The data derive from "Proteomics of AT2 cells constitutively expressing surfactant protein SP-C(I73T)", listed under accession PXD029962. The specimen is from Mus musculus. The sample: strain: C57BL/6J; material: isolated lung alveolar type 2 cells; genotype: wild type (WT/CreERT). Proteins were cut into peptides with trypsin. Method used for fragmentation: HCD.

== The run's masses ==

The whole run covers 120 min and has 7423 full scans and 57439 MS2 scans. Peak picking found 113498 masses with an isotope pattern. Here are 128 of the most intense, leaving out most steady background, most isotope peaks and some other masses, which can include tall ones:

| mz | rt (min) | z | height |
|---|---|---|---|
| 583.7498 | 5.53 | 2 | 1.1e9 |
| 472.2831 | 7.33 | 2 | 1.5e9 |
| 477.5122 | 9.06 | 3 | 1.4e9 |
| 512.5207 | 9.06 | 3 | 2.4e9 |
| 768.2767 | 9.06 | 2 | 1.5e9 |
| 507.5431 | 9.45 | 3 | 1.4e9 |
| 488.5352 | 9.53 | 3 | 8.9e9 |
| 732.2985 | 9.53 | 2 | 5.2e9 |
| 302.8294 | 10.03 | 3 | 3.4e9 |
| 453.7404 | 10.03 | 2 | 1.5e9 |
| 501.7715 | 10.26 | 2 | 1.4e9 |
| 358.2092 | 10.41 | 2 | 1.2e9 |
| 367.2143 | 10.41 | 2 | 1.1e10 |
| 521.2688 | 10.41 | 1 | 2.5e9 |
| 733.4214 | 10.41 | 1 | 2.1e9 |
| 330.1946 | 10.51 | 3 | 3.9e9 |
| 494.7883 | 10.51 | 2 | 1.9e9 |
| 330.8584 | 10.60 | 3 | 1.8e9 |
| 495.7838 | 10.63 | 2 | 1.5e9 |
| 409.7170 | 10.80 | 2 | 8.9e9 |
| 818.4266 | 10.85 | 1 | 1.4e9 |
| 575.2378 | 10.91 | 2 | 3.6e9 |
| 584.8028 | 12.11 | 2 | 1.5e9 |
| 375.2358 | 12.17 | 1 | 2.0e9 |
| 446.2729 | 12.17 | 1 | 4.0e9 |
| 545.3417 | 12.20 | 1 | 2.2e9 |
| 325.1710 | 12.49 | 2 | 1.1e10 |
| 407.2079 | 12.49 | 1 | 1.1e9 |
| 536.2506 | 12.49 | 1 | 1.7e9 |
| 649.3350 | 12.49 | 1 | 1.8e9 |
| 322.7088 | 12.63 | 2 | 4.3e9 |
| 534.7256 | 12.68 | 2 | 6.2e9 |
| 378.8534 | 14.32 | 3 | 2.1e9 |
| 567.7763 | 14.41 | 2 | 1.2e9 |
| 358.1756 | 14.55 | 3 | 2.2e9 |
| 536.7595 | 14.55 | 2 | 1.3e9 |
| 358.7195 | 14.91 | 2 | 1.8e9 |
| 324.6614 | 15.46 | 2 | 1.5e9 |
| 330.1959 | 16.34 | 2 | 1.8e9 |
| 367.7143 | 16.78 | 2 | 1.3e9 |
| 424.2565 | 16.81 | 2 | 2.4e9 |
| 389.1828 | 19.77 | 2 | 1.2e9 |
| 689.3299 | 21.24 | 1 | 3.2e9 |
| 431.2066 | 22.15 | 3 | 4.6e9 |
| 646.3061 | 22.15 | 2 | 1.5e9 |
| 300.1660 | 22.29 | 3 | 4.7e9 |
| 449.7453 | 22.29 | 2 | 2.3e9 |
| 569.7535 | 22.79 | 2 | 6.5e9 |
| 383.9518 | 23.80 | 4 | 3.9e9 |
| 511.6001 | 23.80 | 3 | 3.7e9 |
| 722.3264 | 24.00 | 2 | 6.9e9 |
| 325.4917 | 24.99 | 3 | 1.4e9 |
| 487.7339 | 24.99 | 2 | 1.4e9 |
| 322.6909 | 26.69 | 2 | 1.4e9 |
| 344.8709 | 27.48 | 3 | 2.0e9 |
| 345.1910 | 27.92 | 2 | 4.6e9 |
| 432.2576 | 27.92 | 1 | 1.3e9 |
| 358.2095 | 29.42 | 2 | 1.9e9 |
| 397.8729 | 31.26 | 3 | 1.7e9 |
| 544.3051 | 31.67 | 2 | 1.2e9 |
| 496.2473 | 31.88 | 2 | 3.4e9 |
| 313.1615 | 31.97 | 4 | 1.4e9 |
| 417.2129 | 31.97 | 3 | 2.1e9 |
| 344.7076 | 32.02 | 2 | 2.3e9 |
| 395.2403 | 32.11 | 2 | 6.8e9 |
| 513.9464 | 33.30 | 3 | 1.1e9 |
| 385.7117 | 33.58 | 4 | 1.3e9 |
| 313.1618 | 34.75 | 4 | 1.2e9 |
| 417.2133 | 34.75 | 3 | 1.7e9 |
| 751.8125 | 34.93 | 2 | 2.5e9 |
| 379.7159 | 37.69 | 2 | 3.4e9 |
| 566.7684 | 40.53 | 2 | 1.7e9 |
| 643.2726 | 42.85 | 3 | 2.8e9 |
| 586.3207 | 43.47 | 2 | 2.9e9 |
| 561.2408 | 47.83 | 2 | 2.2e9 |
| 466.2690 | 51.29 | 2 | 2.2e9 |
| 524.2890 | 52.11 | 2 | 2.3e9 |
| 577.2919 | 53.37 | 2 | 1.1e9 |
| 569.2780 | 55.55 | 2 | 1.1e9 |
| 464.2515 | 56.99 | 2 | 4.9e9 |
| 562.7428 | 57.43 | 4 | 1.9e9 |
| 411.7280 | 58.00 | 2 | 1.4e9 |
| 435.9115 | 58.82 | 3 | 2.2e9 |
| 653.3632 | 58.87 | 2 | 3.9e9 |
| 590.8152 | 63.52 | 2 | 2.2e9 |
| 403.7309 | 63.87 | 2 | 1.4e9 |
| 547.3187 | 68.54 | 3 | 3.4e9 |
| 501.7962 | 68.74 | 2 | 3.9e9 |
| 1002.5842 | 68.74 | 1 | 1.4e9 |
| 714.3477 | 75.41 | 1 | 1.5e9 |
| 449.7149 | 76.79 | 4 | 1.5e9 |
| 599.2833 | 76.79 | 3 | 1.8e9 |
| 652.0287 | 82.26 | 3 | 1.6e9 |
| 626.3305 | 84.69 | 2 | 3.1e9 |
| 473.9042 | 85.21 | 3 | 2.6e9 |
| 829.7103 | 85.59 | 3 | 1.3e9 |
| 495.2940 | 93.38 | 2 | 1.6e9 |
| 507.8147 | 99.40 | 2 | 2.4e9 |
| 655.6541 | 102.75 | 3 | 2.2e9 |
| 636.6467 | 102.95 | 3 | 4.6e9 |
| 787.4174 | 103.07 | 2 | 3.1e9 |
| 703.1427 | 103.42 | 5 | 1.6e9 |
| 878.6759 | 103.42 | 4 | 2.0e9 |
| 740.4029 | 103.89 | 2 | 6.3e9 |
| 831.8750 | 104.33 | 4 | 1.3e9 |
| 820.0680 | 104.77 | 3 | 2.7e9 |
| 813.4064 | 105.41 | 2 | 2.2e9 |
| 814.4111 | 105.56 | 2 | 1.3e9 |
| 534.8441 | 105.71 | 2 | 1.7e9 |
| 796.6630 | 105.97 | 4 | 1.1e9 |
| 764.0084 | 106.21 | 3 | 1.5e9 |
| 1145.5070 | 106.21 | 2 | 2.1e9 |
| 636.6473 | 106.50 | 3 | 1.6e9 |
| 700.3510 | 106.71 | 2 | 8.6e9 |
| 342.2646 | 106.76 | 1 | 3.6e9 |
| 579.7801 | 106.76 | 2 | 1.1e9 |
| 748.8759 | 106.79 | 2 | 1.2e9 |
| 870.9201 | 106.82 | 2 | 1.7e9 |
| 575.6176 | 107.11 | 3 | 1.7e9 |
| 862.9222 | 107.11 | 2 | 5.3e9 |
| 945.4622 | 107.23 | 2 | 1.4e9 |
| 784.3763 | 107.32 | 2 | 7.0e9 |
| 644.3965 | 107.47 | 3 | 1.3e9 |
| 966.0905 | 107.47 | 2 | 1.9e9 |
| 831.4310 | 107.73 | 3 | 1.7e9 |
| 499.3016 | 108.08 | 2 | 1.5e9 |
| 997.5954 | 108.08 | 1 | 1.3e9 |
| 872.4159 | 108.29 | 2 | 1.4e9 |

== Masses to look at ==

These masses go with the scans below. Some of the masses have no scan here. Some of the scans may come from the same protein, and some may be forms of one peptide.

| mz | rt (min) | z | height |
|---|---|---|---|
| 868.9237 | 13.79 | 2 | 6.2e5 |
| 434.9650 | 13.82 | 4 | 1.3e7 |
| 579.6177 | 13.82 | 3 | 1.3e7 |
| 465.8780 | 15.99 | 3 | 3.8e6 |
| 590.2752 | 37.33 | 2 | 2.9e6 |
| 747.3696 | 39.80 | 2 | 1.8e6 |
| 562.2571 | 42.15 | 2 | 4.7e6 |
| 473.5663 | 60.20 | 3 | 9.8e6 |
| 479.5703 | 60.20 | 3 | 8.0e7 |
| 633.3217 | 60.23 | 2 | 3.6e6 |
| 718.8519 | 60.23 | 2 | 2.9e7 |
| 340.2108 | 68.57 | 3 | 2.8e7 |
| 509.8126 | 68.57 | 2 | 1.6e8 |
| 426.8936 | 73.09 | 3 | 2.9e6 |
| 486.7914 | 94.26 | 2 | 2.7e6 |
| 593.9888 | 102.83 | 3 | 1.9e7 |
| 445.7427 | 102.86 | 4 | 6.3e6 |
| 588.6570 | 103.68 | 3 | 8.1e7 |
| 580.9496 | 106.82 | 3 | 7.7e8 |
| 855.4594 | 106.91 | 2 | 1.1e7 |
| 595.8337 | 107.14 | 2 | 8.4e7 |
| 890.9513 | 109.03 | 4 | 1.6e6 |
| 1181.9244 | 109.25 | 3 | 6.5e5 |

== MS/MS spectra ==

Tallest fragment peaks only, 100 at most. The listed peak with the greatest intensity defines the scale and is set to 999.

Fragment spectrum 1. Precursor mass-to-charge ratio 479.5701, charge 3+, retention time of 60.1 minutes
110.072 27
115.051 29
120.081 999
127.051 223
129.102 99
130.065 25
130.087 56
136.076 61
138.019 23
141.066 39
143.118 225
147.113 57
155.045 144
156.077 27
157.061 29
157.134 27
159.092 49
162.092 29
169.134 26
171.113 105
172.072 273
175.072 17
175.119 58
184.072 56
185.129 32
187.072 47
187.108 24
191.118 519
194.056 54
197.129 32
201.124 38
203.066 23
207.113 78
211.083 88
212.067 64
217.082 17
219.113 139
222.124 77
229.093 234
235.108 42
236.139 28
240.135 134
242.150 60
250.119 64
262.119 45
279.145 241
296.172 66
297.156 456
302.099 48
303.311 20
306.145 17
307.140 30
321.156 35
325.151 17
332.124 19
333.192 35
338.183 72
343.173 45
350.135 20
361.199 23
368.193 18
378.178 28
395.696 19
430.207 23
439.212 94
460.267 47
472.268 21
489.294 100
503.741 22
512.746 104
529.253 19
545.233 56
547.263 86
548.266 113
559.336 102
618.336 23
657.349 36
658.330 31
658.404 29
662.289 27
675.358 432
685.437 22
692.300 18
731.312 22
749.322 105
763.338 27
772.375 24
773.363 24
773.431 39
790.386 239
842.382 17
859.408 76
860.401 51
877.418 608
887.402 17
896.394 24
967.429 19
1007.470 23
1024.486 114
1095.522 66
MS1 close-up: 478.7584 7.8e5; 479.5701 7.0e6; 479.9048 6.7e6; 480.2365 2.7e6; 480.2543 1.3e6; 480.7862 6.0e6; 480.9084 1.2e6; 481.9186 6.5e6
What each peak is: y1 +K at 147.113, y2 +W at 333.192, y3 +R at 489.294, y4 +E at 618.336, y5 +G at 675.358, y5^2 at 338.183, y6 +D at 790.386, y6^2 at 395.696, y7 +S at 877.418, y7^2 at 439.212, y8 +F at 1024.486, y8^2 at 512.746, y9 +A at 1095.522, y9^2 at 548.266, b2 +GN at 172.072, b3 +G at 229.093, y1-18 at 129.102, y1-17 at 130.087, y3-17 at 472.268, y5-18 at 657.349, y5-17 at 658.330, y6-18 at 772.375, y6-17 at 773.363, y7-18 at 859.408, y7-18^2 at 430.207, y8-18^2 at 503.741, b2-17 at 155.045, b3-18 at 211.083, b3-17 at 212.067, b4-17 at 325.151, internal-GI-28 at 143.118, internal-IA-28 at 157.134, internal-GI at 171.113, internal-SD-28 at 175.072, internal-IA at 185.129, internal-GE at 187.072, internal-AF-28 at 191.118, internal-SD at 203.066, internal-FS-28 at 207.113, internal-AF at 219.113, internal-FS at 235.108, internal-GIA at 242.150, internal-DGE at 302.099, internal-AFS at 306.145, internal-FSD-18 at 332.124, internal-GER at 343.173, internal-FSD at 350.135, internal-GERW at 529.253, immonium F at 120.081, immonium W at 159.092
Top candidate: GNGIAFSDGERWK 0.99
Source protein: Cytochrome P450 2F2 (Cyp2f2, P33267)

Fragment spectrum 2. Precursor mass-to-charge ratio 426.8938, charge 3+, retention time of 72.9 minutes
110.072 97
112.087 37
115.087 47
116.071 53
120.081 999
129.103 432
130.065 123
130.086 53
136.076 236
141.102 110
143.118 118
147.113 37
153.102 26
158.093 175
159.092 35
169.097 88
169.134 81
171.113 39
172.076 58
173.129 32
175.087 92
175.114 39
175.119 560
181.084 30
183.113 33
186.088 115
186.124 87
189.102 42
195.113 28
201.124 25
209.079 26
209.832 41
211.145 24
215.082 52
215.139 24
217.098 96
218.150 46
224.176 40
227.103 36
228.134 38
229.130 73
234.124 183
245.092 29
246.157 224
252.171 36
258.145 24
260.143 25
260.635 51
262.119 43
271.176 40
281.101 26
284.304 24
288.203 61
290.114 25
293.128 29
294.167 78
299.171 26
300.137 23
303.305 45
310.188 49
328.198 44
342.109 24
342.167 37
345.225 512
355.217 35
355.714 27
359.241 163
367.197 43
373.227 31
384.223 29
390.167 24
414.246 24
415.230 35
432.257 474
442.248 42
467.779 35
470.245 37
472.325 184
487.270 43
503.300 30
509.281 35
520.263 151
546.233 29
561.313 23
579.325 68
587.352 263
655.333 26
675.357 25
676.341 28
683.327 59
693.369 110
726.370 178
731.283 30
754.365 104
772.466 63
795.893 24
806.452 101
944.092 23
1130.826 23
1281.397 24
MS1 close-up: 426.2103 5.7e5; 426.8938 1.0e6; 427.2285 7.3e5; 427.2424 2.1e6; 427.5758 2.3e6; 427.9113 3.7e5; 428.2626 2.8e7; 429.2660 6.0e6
What each peak is: y1 +R at 175.119, y2 +A at 246.157, y3 +I at 359.241, y4 +L at 472.325, y5 +D at 587.352, y6 +K[Carbamidomethyl] at 772.466, y9^2 +GGM at 509.281, b2 +NF at 262.119, y1-17 at 158.093, y2-17 at 229.130, b2-17 at 245.092, a2 at 234.124, immonium R-17 at 112.087, immonium F at 120.081
Top candidate: NFGGMK[Carbamidomethyl]DLIAR 0.75
Source protein: Cytochrome P450 2F2 (Cyp2f2, P33267), if the peptide is right

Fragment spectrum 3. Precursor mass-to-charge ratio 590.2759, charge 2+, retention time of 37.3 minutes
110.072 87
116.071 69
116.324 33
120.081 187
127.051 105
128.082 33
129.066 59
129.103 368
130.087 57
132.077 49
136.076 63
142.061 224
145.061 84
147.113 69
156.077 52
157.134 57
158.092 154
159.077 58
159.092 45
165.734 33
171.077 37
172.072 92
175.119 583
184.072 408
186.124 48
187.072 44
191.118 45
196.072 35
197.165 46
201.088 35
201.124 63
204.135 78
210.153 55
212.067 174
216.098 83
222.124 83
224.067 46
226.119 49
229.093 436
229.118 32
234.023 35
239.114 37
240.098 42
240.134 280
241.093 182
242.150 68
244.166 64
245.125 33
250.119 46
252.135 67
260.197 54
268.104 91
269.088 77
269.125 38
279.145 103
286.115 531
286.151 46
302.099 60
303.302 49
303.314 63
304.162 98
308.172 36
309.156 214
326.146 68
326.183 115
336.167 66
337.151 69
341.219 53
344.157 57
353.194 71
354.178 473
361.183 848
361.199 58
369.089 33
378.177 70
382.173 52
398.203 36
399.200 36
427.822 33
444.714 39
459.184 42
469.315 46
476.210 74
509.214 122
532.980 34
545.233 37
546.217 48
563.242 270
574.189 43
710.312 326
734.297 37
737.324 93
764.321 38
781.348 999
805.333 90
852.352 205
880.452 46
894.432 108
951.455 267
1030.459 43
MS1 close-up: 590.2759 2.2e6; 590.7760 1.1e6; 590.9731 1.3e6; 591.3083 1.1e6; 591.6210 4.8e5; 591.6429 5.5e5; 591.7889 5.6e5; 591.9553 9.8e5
What each peak is: y1 +R at 175.119, y2 +E at 304.162, y3 +G at 361.183, y4 +D at 476.210, y5 +S at 563.242, y6 +F at 710.312, y7 +A at 781.348, y8 +I at 894.432, y9 +G at 951.455, b2 +[Carbamidomethyl]-GN at 229.093, b3 +G at 286.115, b4 +I at 399.200, y1-17 at 158.092, y2-18 at 286.151, y3-17 at 344.157, y4-17 at 459.184, y5-18 at 545.233, y5-17 at 546.217, y7-17 at 764.321, b2-17 at 212.067, b3-18 at 268.104, b3-17 at 269.088, b4-17 at 382.173, internal-GE-28 at 159.077, internal-NG at 172.072, internal-GE at 187.072, internal-GIA at 242.150, internal-DGE at 302.099, immonium F at 120.081
Top candidate: [Carbamidomethyl]-GNGIAFSDGER 0.65
Source protein: Cytochrome P450 2F2 (Cyp2f2, P33267), if the peptide is right

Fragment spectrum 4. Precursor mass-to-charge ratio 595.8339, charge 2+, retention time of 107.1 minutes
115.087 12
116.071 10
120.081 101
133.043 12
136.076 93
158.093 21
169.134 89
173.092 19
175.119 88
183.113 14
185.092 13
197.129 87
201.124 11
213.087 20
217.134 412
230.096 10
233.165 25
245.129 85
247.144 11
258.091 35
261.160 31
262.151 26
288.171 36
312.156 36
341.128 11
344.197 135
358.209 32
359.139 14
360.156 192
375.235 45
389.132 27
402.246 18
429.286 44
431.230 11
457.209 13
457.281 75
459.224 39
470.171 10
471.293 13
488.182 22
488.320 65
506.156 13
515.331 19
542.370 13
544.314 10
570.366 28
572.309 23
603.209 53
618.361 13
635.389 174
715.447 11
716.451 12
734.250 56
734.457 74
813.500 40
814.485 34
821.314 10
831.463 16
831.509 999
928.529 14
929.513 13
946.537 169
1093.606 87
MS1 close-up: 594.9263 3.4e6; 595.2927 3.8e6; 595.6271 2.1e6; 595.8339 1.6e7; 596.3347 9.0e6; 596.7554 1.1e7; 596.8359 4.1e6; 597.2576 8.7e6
What each peak is: y1 +R at 175.119, y2 +S at 262.151, y3 +L at 375.235, y4 +I at 488.320, y5 +F at 635.389, y6 +V at 734.457, y7 +P at 831.509, y8 +D at 946.537, y9 +F at 1093.606, b2 +PF at 245.129, b3 +D at 360.156, b4 +P at 457.209, b8 at 929.513, y1-17 at 158.093, y3-17 at 358.209, y4-17 at 471.293, y5-17 at 618.361, y6-18 at 716.451, y7-18 at 813.500, y7-17 at 814.485, y8-18 at 928.529, a2 at 217.134, internal-PV-28 at 169.134, internal-LS-18 at 183.113, internal-DP-28 at 185.092, internal-PV at 197.129, internal-LS at 201.124, internal-DP at 213.087, internal-FI-28 at 233.165, internal-VF at 247.144, internal-FI at 261.160, internal-DPV at 312.156, internal-PVF at 344.197, internal-PVFI at 457.281, internal-FDPV at 459.224, internal-PVFIL at 570.366, immonium F at 120.081
Top candidate: PFDPVFILSR 0.99
Source protein: Cytochrome P450 2F2 (Cyp2f2, P33267)

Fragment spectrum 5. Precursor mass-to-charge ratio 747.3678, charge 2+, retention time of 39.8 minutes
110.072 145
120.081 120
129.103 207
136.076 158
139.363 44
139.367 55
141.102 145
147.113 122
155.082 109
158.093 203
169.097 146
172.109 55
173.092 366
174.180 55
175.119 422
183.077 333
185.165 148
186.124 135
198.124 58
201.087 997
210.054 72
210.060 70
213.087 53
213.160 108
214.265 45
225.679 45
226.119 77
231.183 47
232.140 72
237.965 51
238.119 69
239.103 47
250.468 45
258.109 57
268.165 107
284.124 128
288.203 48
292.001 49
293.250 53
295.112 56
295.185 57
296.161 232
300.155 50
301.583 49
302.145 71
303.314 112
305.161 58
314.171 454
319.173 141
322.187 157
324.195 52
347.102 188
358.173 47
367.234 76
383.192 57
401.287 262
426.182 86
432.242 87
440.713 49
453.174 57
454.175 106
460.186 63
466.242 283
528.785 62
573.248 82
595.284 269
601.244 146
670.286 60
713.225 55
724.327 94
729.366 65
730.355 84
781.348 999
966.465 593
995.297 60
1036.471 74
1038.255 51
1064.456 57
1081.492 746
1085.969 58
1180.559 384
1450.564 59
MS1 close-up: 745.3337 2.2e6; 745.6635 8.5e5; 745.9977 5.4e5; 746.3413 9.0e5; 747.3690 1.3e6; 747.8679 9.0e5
What each peak is: y1 +R at 175.119, y2 +G at 232.140, y3 +S at 319.173, y4 +F at 466.242, y5 +E at 595.284, y6 +E at 724.327, y7 +G at 781.348, y8 +K[Carbamidomethyl] at 966.465, y9 +D at 1081.492, y10 +V at 1180.559, b2 +EA at 201.087, b3 +L at 314.171, y1-17 at 158.093, y3-17 at 302.145, y9-17 at 1064.456, b2-18 at 183.077, b3-18 at 296.161, a2 at 173.092, internal-LV-28 at 185.165, internal-LV at 213.160, internal-DK[Carbamidomethyl]G at 358.173, immonium F at 120.081
Top candidate: EALVDK[Carbamidomethyl]GEEFSGR 0.75
Source protein: Cytochrome P450 2F2 (Cyp2f2, P33267), if the peptide is right

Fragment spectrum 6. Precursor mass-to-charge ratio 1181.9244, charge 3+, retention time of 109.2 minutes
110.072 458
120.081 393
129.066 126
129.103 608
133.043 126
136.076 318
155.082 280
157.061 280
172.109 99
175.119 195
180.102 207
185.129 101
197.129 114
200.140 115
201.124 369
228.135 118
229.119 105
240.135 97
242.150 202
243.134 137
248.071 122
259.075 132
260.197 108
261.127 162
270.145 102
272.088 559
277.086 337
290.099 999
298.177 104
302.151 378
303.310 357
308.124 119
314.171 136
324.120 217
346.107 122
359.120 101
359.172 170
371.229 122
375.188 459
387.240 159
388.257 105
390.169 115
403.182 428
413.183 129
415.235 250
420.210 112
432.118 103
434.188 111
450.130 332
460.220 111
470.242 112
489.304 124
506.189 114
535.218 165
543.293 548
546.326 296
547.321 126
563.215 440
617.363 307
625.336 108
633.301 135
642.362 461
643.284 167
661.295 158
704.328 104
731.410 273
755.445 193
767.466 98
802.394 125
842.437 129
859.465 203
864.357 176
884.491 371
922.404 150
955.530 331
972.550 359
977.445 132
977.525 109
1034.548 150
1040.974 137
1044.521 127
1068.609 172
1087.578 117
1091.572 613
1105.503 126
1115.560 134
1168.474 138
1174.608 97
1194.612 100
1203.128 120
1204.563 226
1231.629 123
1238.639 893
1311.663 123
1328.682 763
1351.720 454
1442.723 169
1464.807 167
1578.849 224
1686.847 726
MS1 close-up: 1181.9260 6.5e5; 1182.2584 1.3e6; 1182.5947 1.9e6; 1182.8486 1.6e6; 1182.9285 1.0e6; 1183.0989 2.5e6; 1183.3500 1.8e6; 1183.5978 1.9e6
What each peak is: y1 +R at 175.119, y5 at 547.321, y9 at 977.525, y10 +G at 1034.548, y11 +G at 1091.572, y12 +F at 1238.639, y13 +L at 1351.720, y14 +L at 1464.807, y15 +N at 1578.849, y24^2 at 1311.663, b3 +[Gln->pyro-Glu]-QDP at 324.120, b6 +LSH at 661.295, b8 +FN at 922.404, b10 +MD at 1168.474, b6-18 at 643.284, a6 at 633.301, internal-PLS at 298.177, immonium H at 110.072, immonium F at 120.081
Top candidate: [Gln->pyro-Glu]-QDPLSHFNMDTLLMTTHNLLFGGTETVGTTLR 0.90
Source protein: Cytochrome P450 2F2 (Cyp2f2, P33267)

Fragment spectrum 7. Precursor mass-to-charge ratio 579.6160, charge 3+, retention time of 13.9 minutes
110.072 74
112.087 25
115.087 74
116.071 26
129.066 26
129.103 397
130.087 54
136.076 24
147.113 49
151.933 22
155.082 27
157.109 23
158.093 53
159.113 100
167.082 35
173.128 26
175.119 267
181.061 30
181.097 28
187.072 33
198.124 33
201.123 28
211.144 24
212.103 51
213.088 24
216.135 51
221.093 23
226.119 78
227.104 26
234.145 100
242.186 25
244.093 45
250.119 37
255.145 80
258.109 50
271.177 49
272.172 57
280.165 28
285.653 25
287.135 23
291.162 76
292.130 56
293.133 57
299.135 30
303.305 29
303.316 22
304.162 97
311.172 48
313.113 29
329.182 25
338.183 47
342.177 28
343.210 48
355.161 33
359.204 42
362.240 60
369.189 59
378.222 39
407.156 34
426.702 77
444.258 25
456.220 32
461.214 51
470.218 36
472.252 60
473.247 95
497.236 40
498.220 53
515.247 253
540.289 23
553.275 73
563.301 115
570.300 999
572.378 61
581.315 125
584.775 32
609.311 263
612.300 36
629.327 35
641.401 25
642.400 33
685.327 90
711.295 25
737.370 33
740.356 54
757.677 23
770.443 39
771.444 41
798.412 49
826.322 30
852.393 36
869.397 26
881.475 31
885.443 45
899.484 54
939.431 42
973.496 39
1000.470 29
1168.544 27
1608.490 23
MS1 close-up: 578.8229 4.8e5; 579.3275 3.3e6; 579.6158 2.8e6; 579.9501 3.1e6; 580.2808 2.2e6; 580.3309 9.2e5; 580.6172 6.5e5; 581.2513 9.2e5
What each peak is: y1 +R at 175.119, y2 +P at 272.172, y3 +S at 359.204, y4 +N at 473.247, y5 +P at 570.300, y5^2 at 285.653, y6 +D at 685.327, y7 +L at 798.412, y8 +S at 885.443, y9 +D at 1000.470, b3 +SVR at 343.210, b4 +E at 472.252, b5 +H at 609.311, b6 +Q at 737.370, b6^2 at 369.189, b7 +D at 852.393, b7^2 at 426.702, b8 +S at 939.431, b8^2 at 470.218, y1-18 at 157.109, y1-17 at 158.093, y2-17 at 255.145, y3-17 at 342.177, y4-17 at 456.220, y5-17 at 553.275, b8-18^2 at 461.214, a2 at 159.113, a4 at 444.258, a5 at 581.315, internal-SL-28 at 173.128, internal-SL at 201.123, internal-PN at 212.103, internal-DP at 213.088, internal-QD at 244.093, internal-PNS at 299.135, immonium H at 110.072, immonium R-17 at 112.087
Top candidate: SVREHQDSLDPNSPR 0.99
Source protein: Cytochrome P450 2F2 (Cyp2f2, P33267)

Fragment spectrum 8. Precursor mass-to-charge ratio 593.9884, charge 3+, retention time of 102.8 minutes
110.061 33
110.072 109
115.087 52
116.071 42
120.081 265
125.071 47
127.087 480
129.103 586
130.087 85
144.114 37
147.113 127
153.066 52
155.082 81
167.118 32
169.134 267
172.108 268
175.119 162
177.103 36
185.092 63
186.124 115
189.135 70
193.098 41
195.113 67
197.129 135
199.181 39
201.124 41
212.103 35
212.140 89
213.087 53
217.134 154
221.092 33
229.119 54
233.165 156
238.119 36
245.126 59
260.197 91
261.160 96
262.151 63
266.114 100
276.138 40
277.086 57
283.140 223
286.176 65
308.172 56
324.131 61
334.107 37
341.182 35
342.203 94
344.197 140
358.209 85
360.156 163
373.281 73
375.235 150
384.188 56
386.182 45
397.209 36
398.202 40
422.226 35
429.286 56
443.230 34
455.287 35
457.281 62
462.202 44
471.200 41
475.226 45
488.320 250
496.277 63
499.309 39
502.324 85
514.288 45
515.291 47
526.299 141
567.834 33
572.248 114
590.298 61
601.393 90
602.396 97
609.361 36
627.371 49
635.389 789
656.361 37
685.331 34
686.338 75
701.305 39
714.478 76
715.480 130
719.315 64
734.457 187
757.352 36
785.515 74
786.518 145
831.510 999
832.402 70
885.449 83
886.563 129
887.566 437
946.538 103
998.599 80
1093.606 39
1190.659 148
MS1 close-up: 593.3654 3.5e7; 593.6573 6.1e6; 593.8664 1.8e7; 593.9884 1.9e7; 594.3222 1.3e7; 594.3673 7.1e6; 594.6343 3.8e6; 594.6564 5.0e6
Against scan 4, the neutral mass is about 589.29 Da heavier. The peaks in common include that scan's y2, y3, y4, y5, y6, y7, y8 and y9.
What each peak is: y1 +R at 175.119, y2 +S at 262.151, y3 +L at 375.235, y4 +I at 488.320, y5 +F at 635.389, y6 +V at 734.457, y7 +P at 831.510, y8 +D at 946.538, y9 +F at 1093.606, y10 +P at 1190.659, b2 +KM[Oxidation] at 276.138, b4 +EG at 462.202, b5 +K at 590.298, b8^2 +PFD at 475.226, y2-17 at 245.126, y3-17 at 358.209, b2-64 at 212.140, b3-64 at 341.182, b4-64 at 398.202, b5-64 at 526.299, b8-64 at 885.449, internal-M[Oxidation]EG at 334.107, internal-PVF at 344.197, internal-PFD at 360.156, internal-PVFI at 457.281, immonium F at 120.081
Top candidate: KM[Oxidation]EGKPFDPVFILSR 0.99
Source protein: Cytochrome P450 2F2 (Cyp2f2, P33267)

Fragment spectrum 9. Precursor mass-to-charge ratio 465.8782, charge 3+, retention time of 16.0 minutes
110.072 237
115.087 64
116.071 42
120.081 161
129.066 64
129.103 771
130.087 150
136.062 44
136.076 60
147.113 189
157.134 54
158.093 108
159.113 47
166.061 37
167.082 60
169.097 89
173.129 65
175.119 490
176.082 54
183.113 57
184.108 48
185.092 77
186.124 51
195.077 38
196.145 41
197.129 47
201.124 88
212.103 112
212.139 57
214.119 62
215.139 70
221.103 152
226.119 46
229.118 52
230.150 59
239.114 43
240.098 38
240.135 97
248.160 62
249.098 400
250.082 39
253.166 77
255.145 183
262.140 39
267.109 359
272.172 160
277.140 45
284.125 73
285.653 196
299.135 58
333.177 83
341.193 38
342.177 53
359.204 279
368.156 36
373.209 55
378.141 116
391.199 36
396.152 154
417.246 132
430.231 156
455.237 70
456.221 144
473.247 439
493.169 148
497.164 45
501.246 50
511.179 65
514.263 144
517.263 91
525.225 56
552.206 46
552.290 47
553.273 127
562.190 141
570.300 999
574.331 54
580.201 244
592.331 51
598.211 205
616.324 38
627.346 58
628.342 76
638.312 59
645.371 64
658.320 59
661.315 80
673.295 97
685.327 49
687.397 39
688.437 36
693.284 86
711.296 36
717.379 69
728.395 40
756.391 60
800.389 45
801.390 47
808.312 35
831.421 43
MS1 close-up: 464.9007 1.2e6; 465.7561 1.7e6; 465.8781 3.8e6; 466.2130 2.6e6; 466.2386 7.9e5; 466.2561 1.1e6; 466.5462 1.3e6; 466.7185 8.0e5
Relative to scan 7, the neutral mass is about 341.21 Da lighter. The peaks in common include that scan's y1, y2, y3, y4, y5, y5^2 and y6. Moved by the same mass: scan 7's b6 to 396.152 (b3 here), b7 to 511.179 (b4 here), b8 to 598.211 (b5 here).
What each peak is: y1 +R at 175.119, y2 +P at 272.172, y3 +S at 359.204, y4 +N at 473.247, y5 +P at 570.300, y5^2 at 285.653, y6 +D at 685.327, b2 +EH at 267.109, b3 +Q[Deamidated] at 396.152, b4 +D at 511.179, b5 +S at 598.211, b6 +L at 711.296, y1-17 at 158.093, y2-17 at 255.145, y3-18 at 341.193, y3-17 at 342.177, y4-18 at 455.237, y4-17 at 456.221, y5-18 at 552.290, y5-17 at 553.273, y5-17^2 at 277.140, y7-17^2 at 391.199, b2-18 at 249.098, b3-18 at 378.141, b4-18 at 493.169, b5-18 at 580.201, b6-18 at 693.284, b7-18 at 808.312, a2 at 239.114, a3 at 368.156, internal-SP-18 at 167.082, internal-SL-28 at 173.129, internal-SL-18 at 183.113, internal-PN-28 at 184.108, internal-SP at 185.092, internal-SL at 201.124, internal-PN at 212.103, internal-LD at 229.118, internal-PNS at 299.135, immonium H at 110.072
Top candidate: EHQ[Deamidated]DSLDPNSPR 0.99
Source protein: Cytochrome P450 2F2 (Cyp2f2, P33267)

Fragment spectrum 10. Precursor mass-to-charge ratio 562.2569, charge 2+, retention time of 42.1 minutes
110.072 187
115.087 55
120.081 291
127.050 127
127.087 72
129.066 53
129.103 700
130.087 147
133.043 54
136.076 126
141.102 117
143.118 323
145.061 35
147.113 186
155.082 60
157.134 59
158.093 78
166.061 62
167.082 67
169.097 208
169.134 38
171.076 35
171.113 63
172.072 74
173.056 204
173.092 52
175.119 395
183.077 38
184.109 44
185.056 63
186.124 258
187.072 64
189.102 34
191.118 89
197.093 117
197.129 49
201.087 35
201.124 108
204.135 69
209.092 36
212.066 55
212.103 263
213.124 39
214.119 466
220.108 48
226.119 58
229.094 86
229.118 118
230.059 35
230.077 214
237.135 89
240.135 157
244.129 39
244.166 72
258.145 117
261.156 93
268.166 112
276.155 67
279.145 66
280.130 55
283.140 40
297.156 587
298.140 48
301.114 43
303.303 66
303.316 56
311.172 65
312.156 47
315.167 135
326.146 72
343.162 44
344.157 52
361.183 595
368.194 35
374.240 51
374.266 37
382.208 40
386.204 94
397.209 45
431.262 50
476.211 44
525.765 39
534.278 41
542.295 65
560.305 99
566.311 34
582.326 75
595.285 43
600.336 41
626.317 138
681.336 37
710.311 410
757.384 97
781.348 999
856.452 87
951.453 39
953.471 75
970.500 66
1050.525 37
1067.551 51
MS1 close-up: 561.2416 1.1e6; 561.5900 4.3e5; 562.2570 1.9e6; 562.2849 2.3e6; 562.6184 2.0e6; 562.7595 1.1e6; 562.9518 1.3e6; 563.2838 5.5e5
What each peak is: y1 +R at 175.119, y3 +GE at 361.183, y4 +D at 476.211, y6 +FS at 710.311, y7 +A at 781.348, y9 +GI at 951.453, b2 +GN[Deamidated] at 173.056, b3 +G at 230.077, b4 +I at 343.162, y1-17 at 158.093, y3-17 at 344.157, b3-18 at 212.066, a2 at 145.061, a4 at 315.167, immonium F at 120.081
Top candidate: GN[Deamidated]GIAFSDGER 0.99
Source protein: Cytochrome P450 2F2 (Cyp2f2, P33267)

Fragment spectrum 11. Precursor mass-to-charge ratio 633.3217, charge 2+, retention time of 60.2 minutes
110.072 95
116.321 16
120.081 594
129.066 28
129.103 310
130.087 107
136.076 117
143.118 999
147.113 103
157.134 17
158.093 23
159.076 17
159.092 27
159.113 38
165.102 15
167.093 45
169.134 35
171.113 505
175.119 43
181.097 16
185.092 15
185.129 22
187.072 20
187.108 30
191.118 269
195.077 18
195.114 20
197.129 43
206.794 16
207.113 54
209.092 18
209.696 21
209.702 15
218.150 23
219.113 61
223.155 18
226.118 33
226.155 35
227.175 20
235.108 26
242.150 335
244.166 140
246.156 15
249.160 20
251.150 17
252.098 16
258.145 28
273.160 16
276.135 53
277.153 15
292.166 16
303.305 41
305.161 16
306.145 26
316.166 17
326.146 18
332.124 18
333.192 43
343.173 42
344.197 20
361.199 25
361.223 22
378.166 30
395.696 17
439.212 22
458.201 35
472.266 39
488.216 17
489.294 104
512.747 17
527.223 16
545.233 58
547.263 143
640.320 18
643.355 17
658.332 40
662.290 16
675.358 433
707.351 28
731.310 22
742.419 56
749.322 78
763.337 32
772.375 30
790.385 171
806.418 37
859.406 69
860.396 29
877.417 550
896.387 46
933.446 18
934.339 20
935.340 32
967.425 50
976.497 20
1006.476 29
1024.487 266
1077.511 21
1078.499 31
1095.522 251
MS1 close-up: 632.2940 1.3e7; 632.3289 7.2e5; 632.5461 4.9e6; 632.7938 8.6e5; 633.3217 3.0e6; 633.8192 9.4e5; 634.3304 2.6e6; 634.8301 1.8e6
Relative to scan 1, this peptide measures about 171.06 Da lighter. The two peak together, so the shorter may have broken off the longer in the ion source. Shared peaks include that scan's y5, y6, y6^2, y7, y7^2, y8, y8^2 and y9.
What each peak is: y1 +K at 147.113, y2 +W at 333.192, y3 +R at 489.294, y5 +GE at 675.358, y6 +D at 790.385, y6^2 at 395.696, y7 +S at 877.417, y7^2 at 439.212, y8 +F at 1024.487, y8^2 at 512.747, y9 +A at 1095.522, b2 +GI at 171.113, b3 +A at 242.150, b9 at 933.446, y1-18 at 129.103, y1-17 at 130.087, y2-17 at 316.166, y3-17 at 472.266, y5-17 at 658.332, y6-18 at 772.375, y7-18 at 859.406, y7-17 at 860.396, y8-18 at 1006.476, y9-18 at 1077.511, y9-17 at 1078.499, a2 at 143.118, internal-IA-28 at 157.134, internal-GE-28 at 159.076, internal-IA at 185.129, internal-GE at 187.072, internal-AF-28 at 191.118, internal-FS-28 at 207.113, internal-AF at 219.113, internal-FS at 235.108, internal-AFS at 306.145, internal-GER at 343.173, internal-DGER at 458.201, immonium F at 120.081, immonium W at 159.092
Top candidate: GIAFSDGERWK 0.99
Source protein: Cytochrome P450 2F2 (Cyp2f2, P33267)

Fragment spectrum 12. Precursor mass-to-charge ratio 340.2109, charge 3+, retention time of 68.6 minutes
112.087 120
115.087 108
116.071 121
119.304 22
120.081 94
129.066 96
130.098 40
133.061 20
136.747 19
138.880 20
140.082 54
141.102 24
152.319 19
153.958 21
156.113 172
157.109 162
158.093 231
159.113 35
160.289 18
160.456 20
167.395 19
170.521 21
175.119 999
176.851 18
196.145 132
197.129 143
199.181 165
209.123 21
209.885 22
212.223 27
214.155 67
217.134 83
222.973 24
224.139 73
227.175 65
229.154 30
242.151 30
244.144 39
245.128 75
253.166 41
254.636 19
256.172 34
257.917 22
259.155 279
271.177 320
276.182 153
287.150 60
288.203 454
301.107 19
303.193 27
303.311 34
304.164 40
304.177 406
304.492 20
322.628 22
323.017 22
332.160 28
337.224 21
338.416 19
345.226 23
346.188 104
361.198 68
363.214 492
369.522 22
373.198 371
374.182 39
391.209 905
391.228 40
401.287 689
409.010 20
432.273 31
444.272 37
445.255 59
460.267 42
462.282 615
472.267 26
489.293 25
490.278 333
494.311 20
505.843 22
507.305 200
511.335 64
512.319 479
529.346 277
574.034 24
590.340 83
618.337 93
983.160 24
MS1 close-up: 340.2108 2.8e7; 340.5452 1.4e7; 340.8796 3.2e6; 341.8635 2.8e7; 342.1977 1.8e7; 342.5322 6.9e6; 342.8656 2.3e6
What each peak is: y1 +R at 175.119, y2 +L at 288.203, y3 +I at 401.287, y4 +Q at 529.346, b2 +RF at 304.177, b3 +S at 391.209, b4 +V at 490.278, b5 +Q at 618.337, y1-18 at 157.109, y1-17 at 158.093, y2-17 at 271.177, y4-18 at 511.335, y4-17 at 512.319, b2-17 at 287.150, b3-18 at 373.198, b3-17 at 374.182, b4-18 at 472.267, a2 at 276.182, a3 at 363.214, a4 at 462.282, a5 at 590.340, internal-IL-28 at 199.181, internal-QI-28 at 214.155, internal-IL at 227.175, internal-QI at 242.151, immonium R-17 at 112.087, immonium F at 120.081
Top candidate: RFSVQILR 0.99
Source protein: Cytochrome P450 2F2 (Cyp2f2, P33267)

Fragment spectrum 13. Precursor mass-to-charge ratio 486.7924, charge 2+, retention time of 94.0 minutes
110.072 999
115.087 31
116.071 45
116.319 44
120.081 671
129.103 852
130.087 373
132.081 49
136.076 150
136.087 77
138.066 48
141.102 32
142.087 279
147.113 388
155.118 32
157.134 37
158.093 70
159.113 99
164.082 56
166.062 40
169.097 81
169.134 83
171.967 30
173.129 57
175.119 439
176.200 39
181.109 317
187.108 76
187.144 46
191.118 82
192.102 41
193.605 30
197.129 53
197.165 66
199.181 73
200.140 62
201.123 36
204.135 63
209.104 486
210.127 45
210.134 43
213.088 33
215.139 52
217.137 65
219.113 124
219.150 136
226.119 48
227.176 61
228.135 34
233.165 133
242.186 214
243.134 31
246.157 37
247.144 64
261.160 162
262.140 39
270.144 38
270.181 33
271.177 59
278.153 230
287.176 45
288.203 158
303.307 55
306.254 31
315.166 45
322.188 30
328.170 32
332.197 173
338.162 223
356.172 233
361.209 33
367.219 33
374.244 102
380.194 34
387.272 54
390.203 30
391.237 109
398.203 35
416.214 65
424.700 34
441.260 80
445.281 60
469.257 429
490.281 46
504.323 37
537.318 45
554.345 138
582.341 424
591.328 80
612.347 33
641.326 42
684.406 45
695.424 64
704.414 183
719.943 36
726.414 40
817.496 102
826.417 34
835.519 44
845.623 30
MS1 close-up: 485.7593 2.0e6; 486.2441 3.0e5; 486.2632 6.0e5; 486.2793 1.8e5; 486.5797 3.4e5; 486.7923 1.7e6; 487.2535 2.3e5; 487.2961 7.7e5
What each peak is: y1 +K at 147.113, y2 +M at 278.153, y3 +L at 391.237, y4 +I at 504.323, y7 +AFL at 835.519, b2 +HA at 209.104, b3 +F at 356.172, b4 +L at 469.257, b5 +I at 582.341, b6 +L at 695.424, y1-18 at 129.103, y1-17 at 130.087, b3-18 at 338.162, a2 at 181.109, a4 at 441.260, a5 at 554.345, internal-AF-28 at 191.118, internal-LI-28 at 199.181, internal-AF at 219.113, internal-LI at 227.176, internal-FL-28 at 233.165, internal-FL at 261.160, internal-AFL at 332.197, internal-FLI at 374.244, internal-AFLI at 445.281, immonium H at 110.072, immonium F at 120.081
Top candidate: HAFLILMK 0.99
Source protein: Cytochrome P450 2F2 (Cyp2f2, P33267)

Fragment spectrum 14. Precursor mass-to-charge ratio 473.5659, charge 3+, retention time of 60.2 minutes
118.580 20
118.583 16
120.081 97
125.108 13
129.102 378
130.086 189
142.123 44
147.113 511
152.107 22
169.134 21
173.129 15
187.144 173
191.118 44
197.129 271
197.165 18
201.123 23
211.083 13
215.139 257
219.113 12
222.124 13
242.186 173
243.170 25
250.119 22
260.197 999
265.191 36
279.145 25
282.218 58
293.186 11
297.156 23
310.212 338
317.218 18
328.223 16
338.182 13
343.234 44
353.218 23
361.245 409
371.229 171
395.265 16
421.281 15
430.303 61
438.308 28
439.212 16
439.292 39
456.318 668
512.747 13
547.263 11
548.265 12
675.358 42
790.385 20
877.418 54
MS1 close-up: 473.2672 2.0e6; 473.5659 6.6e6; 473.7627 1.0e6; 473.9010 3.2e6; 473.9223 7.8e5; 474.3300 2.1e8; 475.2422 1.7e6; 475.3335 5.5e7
What each peak is: nothing assigned
Top candidate: unknown

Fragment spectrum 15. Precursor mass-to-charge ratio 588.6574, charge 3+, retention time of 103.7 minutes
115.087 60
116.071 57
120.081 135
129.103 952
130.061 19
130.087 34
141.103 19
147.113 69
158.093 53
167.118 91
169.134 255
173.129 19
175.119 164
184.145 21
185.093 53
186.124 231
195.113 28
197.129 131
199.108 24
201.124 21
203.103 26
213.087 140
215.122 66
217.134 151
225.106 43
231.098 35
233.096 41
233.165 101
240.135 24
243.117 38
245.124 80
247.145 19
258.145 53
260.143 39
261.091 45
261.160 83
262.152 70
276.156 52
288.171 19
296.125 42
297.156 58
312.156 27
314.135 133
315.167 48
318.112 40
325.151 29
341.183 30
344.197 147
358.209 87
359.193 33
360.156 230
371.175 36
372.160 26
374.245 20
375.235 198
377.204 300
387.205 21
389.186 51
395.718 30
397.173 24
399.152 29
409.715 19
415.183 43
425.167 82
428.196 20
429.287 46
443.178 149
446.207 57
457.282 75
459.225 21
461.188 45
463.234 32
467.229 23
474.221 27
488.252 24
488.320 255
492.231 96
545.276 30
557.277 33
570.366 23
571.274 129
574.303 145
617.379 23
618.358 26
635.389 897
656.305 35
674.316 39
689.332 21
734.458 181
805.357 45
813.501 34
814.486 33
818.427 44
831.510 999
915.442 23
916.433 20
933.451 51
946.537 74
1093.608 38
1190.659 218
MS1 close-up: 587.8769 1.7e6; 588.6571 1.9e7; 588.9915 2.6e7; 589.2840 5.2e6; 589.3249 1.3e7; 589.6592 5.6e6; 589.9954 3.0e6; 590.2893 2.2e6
Compared with scan 8, the neutral mass is about 15.99 Da lighter. The peaks in common include that scan's y3, y4, y5, y6, y7, y8, y9 and y10. Shifted by that mass, divided by the ion's charge: that scan's b2 to 260.143, b4 to 446.207, b5 to 574.303, b8^2 to 467.229.
What each peak is: y1 +R at 175.119, y2 +S at 262.152, y3 +L at 375.235, y4 +I at 488.320, y5 +F at 635.389, y6 +V at 734.458, y7 +P at 831.510, y8 +D at 946.537, y9 +F at 1093.608, y10 +P at 1190.659, b2 +KM at 260.143, b3 +E at 389.186, b4 +G at 446.207, b5 +K at 574.303, b7 +PF at 818.427, b7^2 at 409.715, b8 +D at 933.451, b8^2 at 467.229, y1-17 at 158.093, y2-17 at 245.124, y3-17 at 358.209, y5-18 at 617.379, y5-17 at 618.358, y7-18 at 813.501, y7-17 at 814.486, b2-17 at 243.117, b3-18 at 371.175, b3-17 at 372.160, b4-18 at 428.196, b5-17 at 557.277, b8-18 at 915.442, b8-17 at 916.433, internal-PV-28 at 169.134, internal-LS-28 at 173.129, internal-DP-28 at 185.093, internal-GK at 186.124, internal-PV at 197.129, internal-LS at 201.124, internal-DP at 213.087, internal-ME-28 at 233.096, internal-FI-28 at 233.165, internal-VF at 247.145, internal-ME at 261.091, internal-FI at 261.160, internal-EGK-18 at 297.156, internal-DPV at 312.156, internal-EGK at 315.167, internal-MEG at 318.112, internal-PVF at 344.197, internal-PFD at 360.156, internal-FIL at 374.245, internal-PVFI at 457.282, internal-FDPV at 459.225, internal-KPFD at 488.252, internal-PVFIL at 570.366, immonium F at 120.081
Top candidate: KMEGKPFDPVFILSR 0.99
Source protein: Cytochrome P450 2F2 (Cyp2f2, P33267)

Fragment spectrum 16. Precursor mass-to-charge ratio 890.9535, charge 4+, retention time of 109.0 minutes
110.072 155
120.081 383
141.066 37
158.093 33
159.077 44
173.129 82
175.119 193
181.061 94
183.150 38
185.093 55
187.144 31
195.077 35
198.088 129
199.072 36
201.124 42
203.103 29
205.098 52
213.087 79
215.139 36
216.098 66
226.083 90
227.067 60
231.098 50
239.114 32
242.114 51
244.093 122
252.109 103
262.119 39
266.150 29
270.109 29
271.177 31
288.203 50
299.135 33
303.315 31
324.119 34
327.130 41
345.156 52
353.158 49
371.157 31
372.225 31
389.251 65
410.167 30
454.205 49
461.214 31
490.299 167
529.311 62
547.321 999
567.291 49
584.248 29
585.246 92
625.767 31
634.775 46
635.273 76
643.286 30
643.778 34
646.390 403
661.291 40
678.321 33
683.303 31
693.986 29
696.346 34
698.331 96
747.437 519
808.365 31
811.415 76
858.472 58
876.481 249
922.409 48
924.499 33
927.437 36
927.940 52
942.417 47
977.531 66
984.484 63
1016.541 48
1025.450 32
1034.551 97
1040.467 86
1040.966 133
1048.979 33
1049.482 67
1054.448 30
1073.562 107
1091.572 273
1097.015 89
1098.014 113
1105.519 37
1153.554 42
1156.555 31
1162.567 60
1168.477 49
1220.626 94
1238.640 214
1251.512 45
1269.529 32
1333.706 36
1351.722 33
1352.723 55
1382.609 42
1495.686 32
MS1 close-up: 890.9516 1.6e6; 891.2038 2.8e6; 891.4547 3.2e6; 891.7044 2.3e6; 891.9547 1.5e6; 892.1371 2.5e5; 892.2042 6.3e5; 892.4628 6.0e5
Relative to scan 6, this peptide measures about 17.03 Da heavier. Recurring here: scan 6's y1, y5, y9, y10, y11, y12 and y13. Moved by the same mass: that scan's b6 to 678.321.
What each peak is: y1 +R at 175.119, y2 +L at 288.203, y3 +T at 389.251, y4 +T at 490.299, y5 +G at 547.321, y6 +V at 646.390, y7 +T at 747.437, y8 +E at 876.481, y9 +T at 977.531, y10 +G at 1034.551, y11 +G at 1091.572, y12 +F at 1238.640, y13 +L at 1351.722, b2 +QD at 244.093, b6 at 678.321, b11^2 at 643.778, b18^2 at 1048.979, b19^2 +L at 1105.519, y1-17 at 158.093, y2-17 at 271.177, y3-17 at 372.225, y5-18 at 529.311, y10-18 at 1016.541, y11-18 at 1073.562, y12-18 at 1220.626, y13-18 at 1333.706, b2-18 at 226.083, b2-17 at 227.067, b3-17 at 324.119, b6-17 at 661.291, b7-17 at 808.365, b8-17 at 922.409, b8-18^2 at 461.214, b10-17 at 1168.477, b10-18^2 at 584.248, b11-17 at 1269.529, b11-18^2 at 634.775, b12-17 at 1382.609, b13-17 at 1495.686, b18-17^2 at 1040.467, b19-17^2 at 1097.015, b20-17^2 at 1153.554, a2 at 216.098, internal-GT-18 at 141.066, internal-GT at 159.077, internal-LS-28 at 173.129, internal-DP-28 at 185.093, internal-TL-28 at 187.144, internal-LS at 201.124, internal-TT at 203.103, internal-FG at 205.098, internal-DP at 213.087, internal-TL at 215.139, internal-TE at 231.098, internal-TH at 239.114, internal-HN at 252.109, internal-FN at 262.119, internal-THN at 353.158, internal-TTHN at 454.205, internal-PLSHFN at 696.346, immonium H at 110.072, immonium F at 120.081, b18-17^2 13C at 1040.966, b18^2 13C at 1049.482
Top candidate: QDPLSHFNMDTLLMTTHNLLFGGTETVGTTLR 0.90
Source protein: Cytochrome P450 2F2 (Cyp2f2, P33267)

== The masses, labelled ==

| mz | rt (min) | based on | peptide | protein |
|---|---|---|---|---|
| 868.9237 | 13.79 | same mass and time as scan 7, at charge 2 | SVREHQDSLDPNSPR | Cyp2f2 |
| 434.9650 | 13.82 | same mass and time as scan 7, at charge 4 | SVREHQDSLDPNSPR | Cyp2f2 |
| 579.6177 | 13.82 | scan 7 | SVREHQDSLDPNSPR | Cyp2f2 |
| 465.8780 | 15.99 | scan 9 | EHQ[Deamidated]DSLDPNSPR | Cyp2f2 |
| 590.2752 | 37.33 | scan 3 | [Carbamidomethyl]-GNGIAFSDGER (uncertain) | Cyp2f2, if the peptide is right |
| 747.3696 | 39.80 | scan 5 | EALVDK[Carbamidomethyl]GEEFSGR (uncertain) | Cyp2f2, if the peptide is right |
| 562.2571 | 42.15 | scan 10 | GN[Deamidated]GIAFSDGER | Cyp2f2 |
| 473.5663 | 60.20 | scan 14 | not assigned | - |
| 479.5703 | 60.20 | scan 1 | GNGIAFSDGERWK | Cyp2f2 |
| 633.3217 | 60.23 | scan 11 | GIAFSDGERWK | Cyp2f2 |
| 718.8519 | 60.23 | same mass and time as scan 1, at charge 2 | GNGIAFSDGERWK | Cyp2f2 |
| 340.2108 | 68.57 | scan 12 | RFSVQILR | Cyp2f2 |
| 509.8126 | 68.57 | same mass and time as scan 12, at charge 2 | RFSVQILR | Cyp2f2 |
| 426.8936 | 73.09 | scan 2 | NFGGMK[Carbamidomethyl]DLIAR (uncertain) | Cyp2f2, if the peptide is right |
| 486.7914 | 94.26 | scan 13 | HAFLILMK | Cyp2f2 |
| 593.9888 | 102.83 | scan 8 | KM[Oxidation]EGKPFDPVFILSR | Cyp2f2 |
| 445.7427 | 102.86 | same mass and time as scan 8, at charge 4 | KM[Oxidation]EGKPFDPVFILSR | Cyp2f2 |
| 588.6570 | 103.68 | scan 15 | KMEGKPFDPVFILSR | Cyp2f2 |
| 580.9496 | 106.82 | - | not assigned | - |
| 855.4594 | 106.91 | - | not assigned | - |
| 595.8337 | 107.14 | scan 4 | PFDPVFILSR | Cyp2f2 |
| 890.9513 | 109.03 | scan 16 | QDPLSHFNMDTLLMTTHNLLFGGTETVGTTLR | Cyp2f2 |
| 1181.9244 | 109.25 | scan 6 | [Gln->pyro-Glu]-QDPLSHFNMDTLLMTTHNLLFGGTETVGTTLR | Cyp2f2 |

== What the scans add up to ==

- Scans 1, 4, 6, 7, 8, 9, 10, 11, 12, 13, 15 and 16: 10 peptides of Cytochrome P450 2F2 (Cyp2f2, P33267). These scans cover residues 110-122, 126-133, 159-173, 248-262 and 277-316 of its 491 residues. Scans 2, 3 and 5 may belong here too.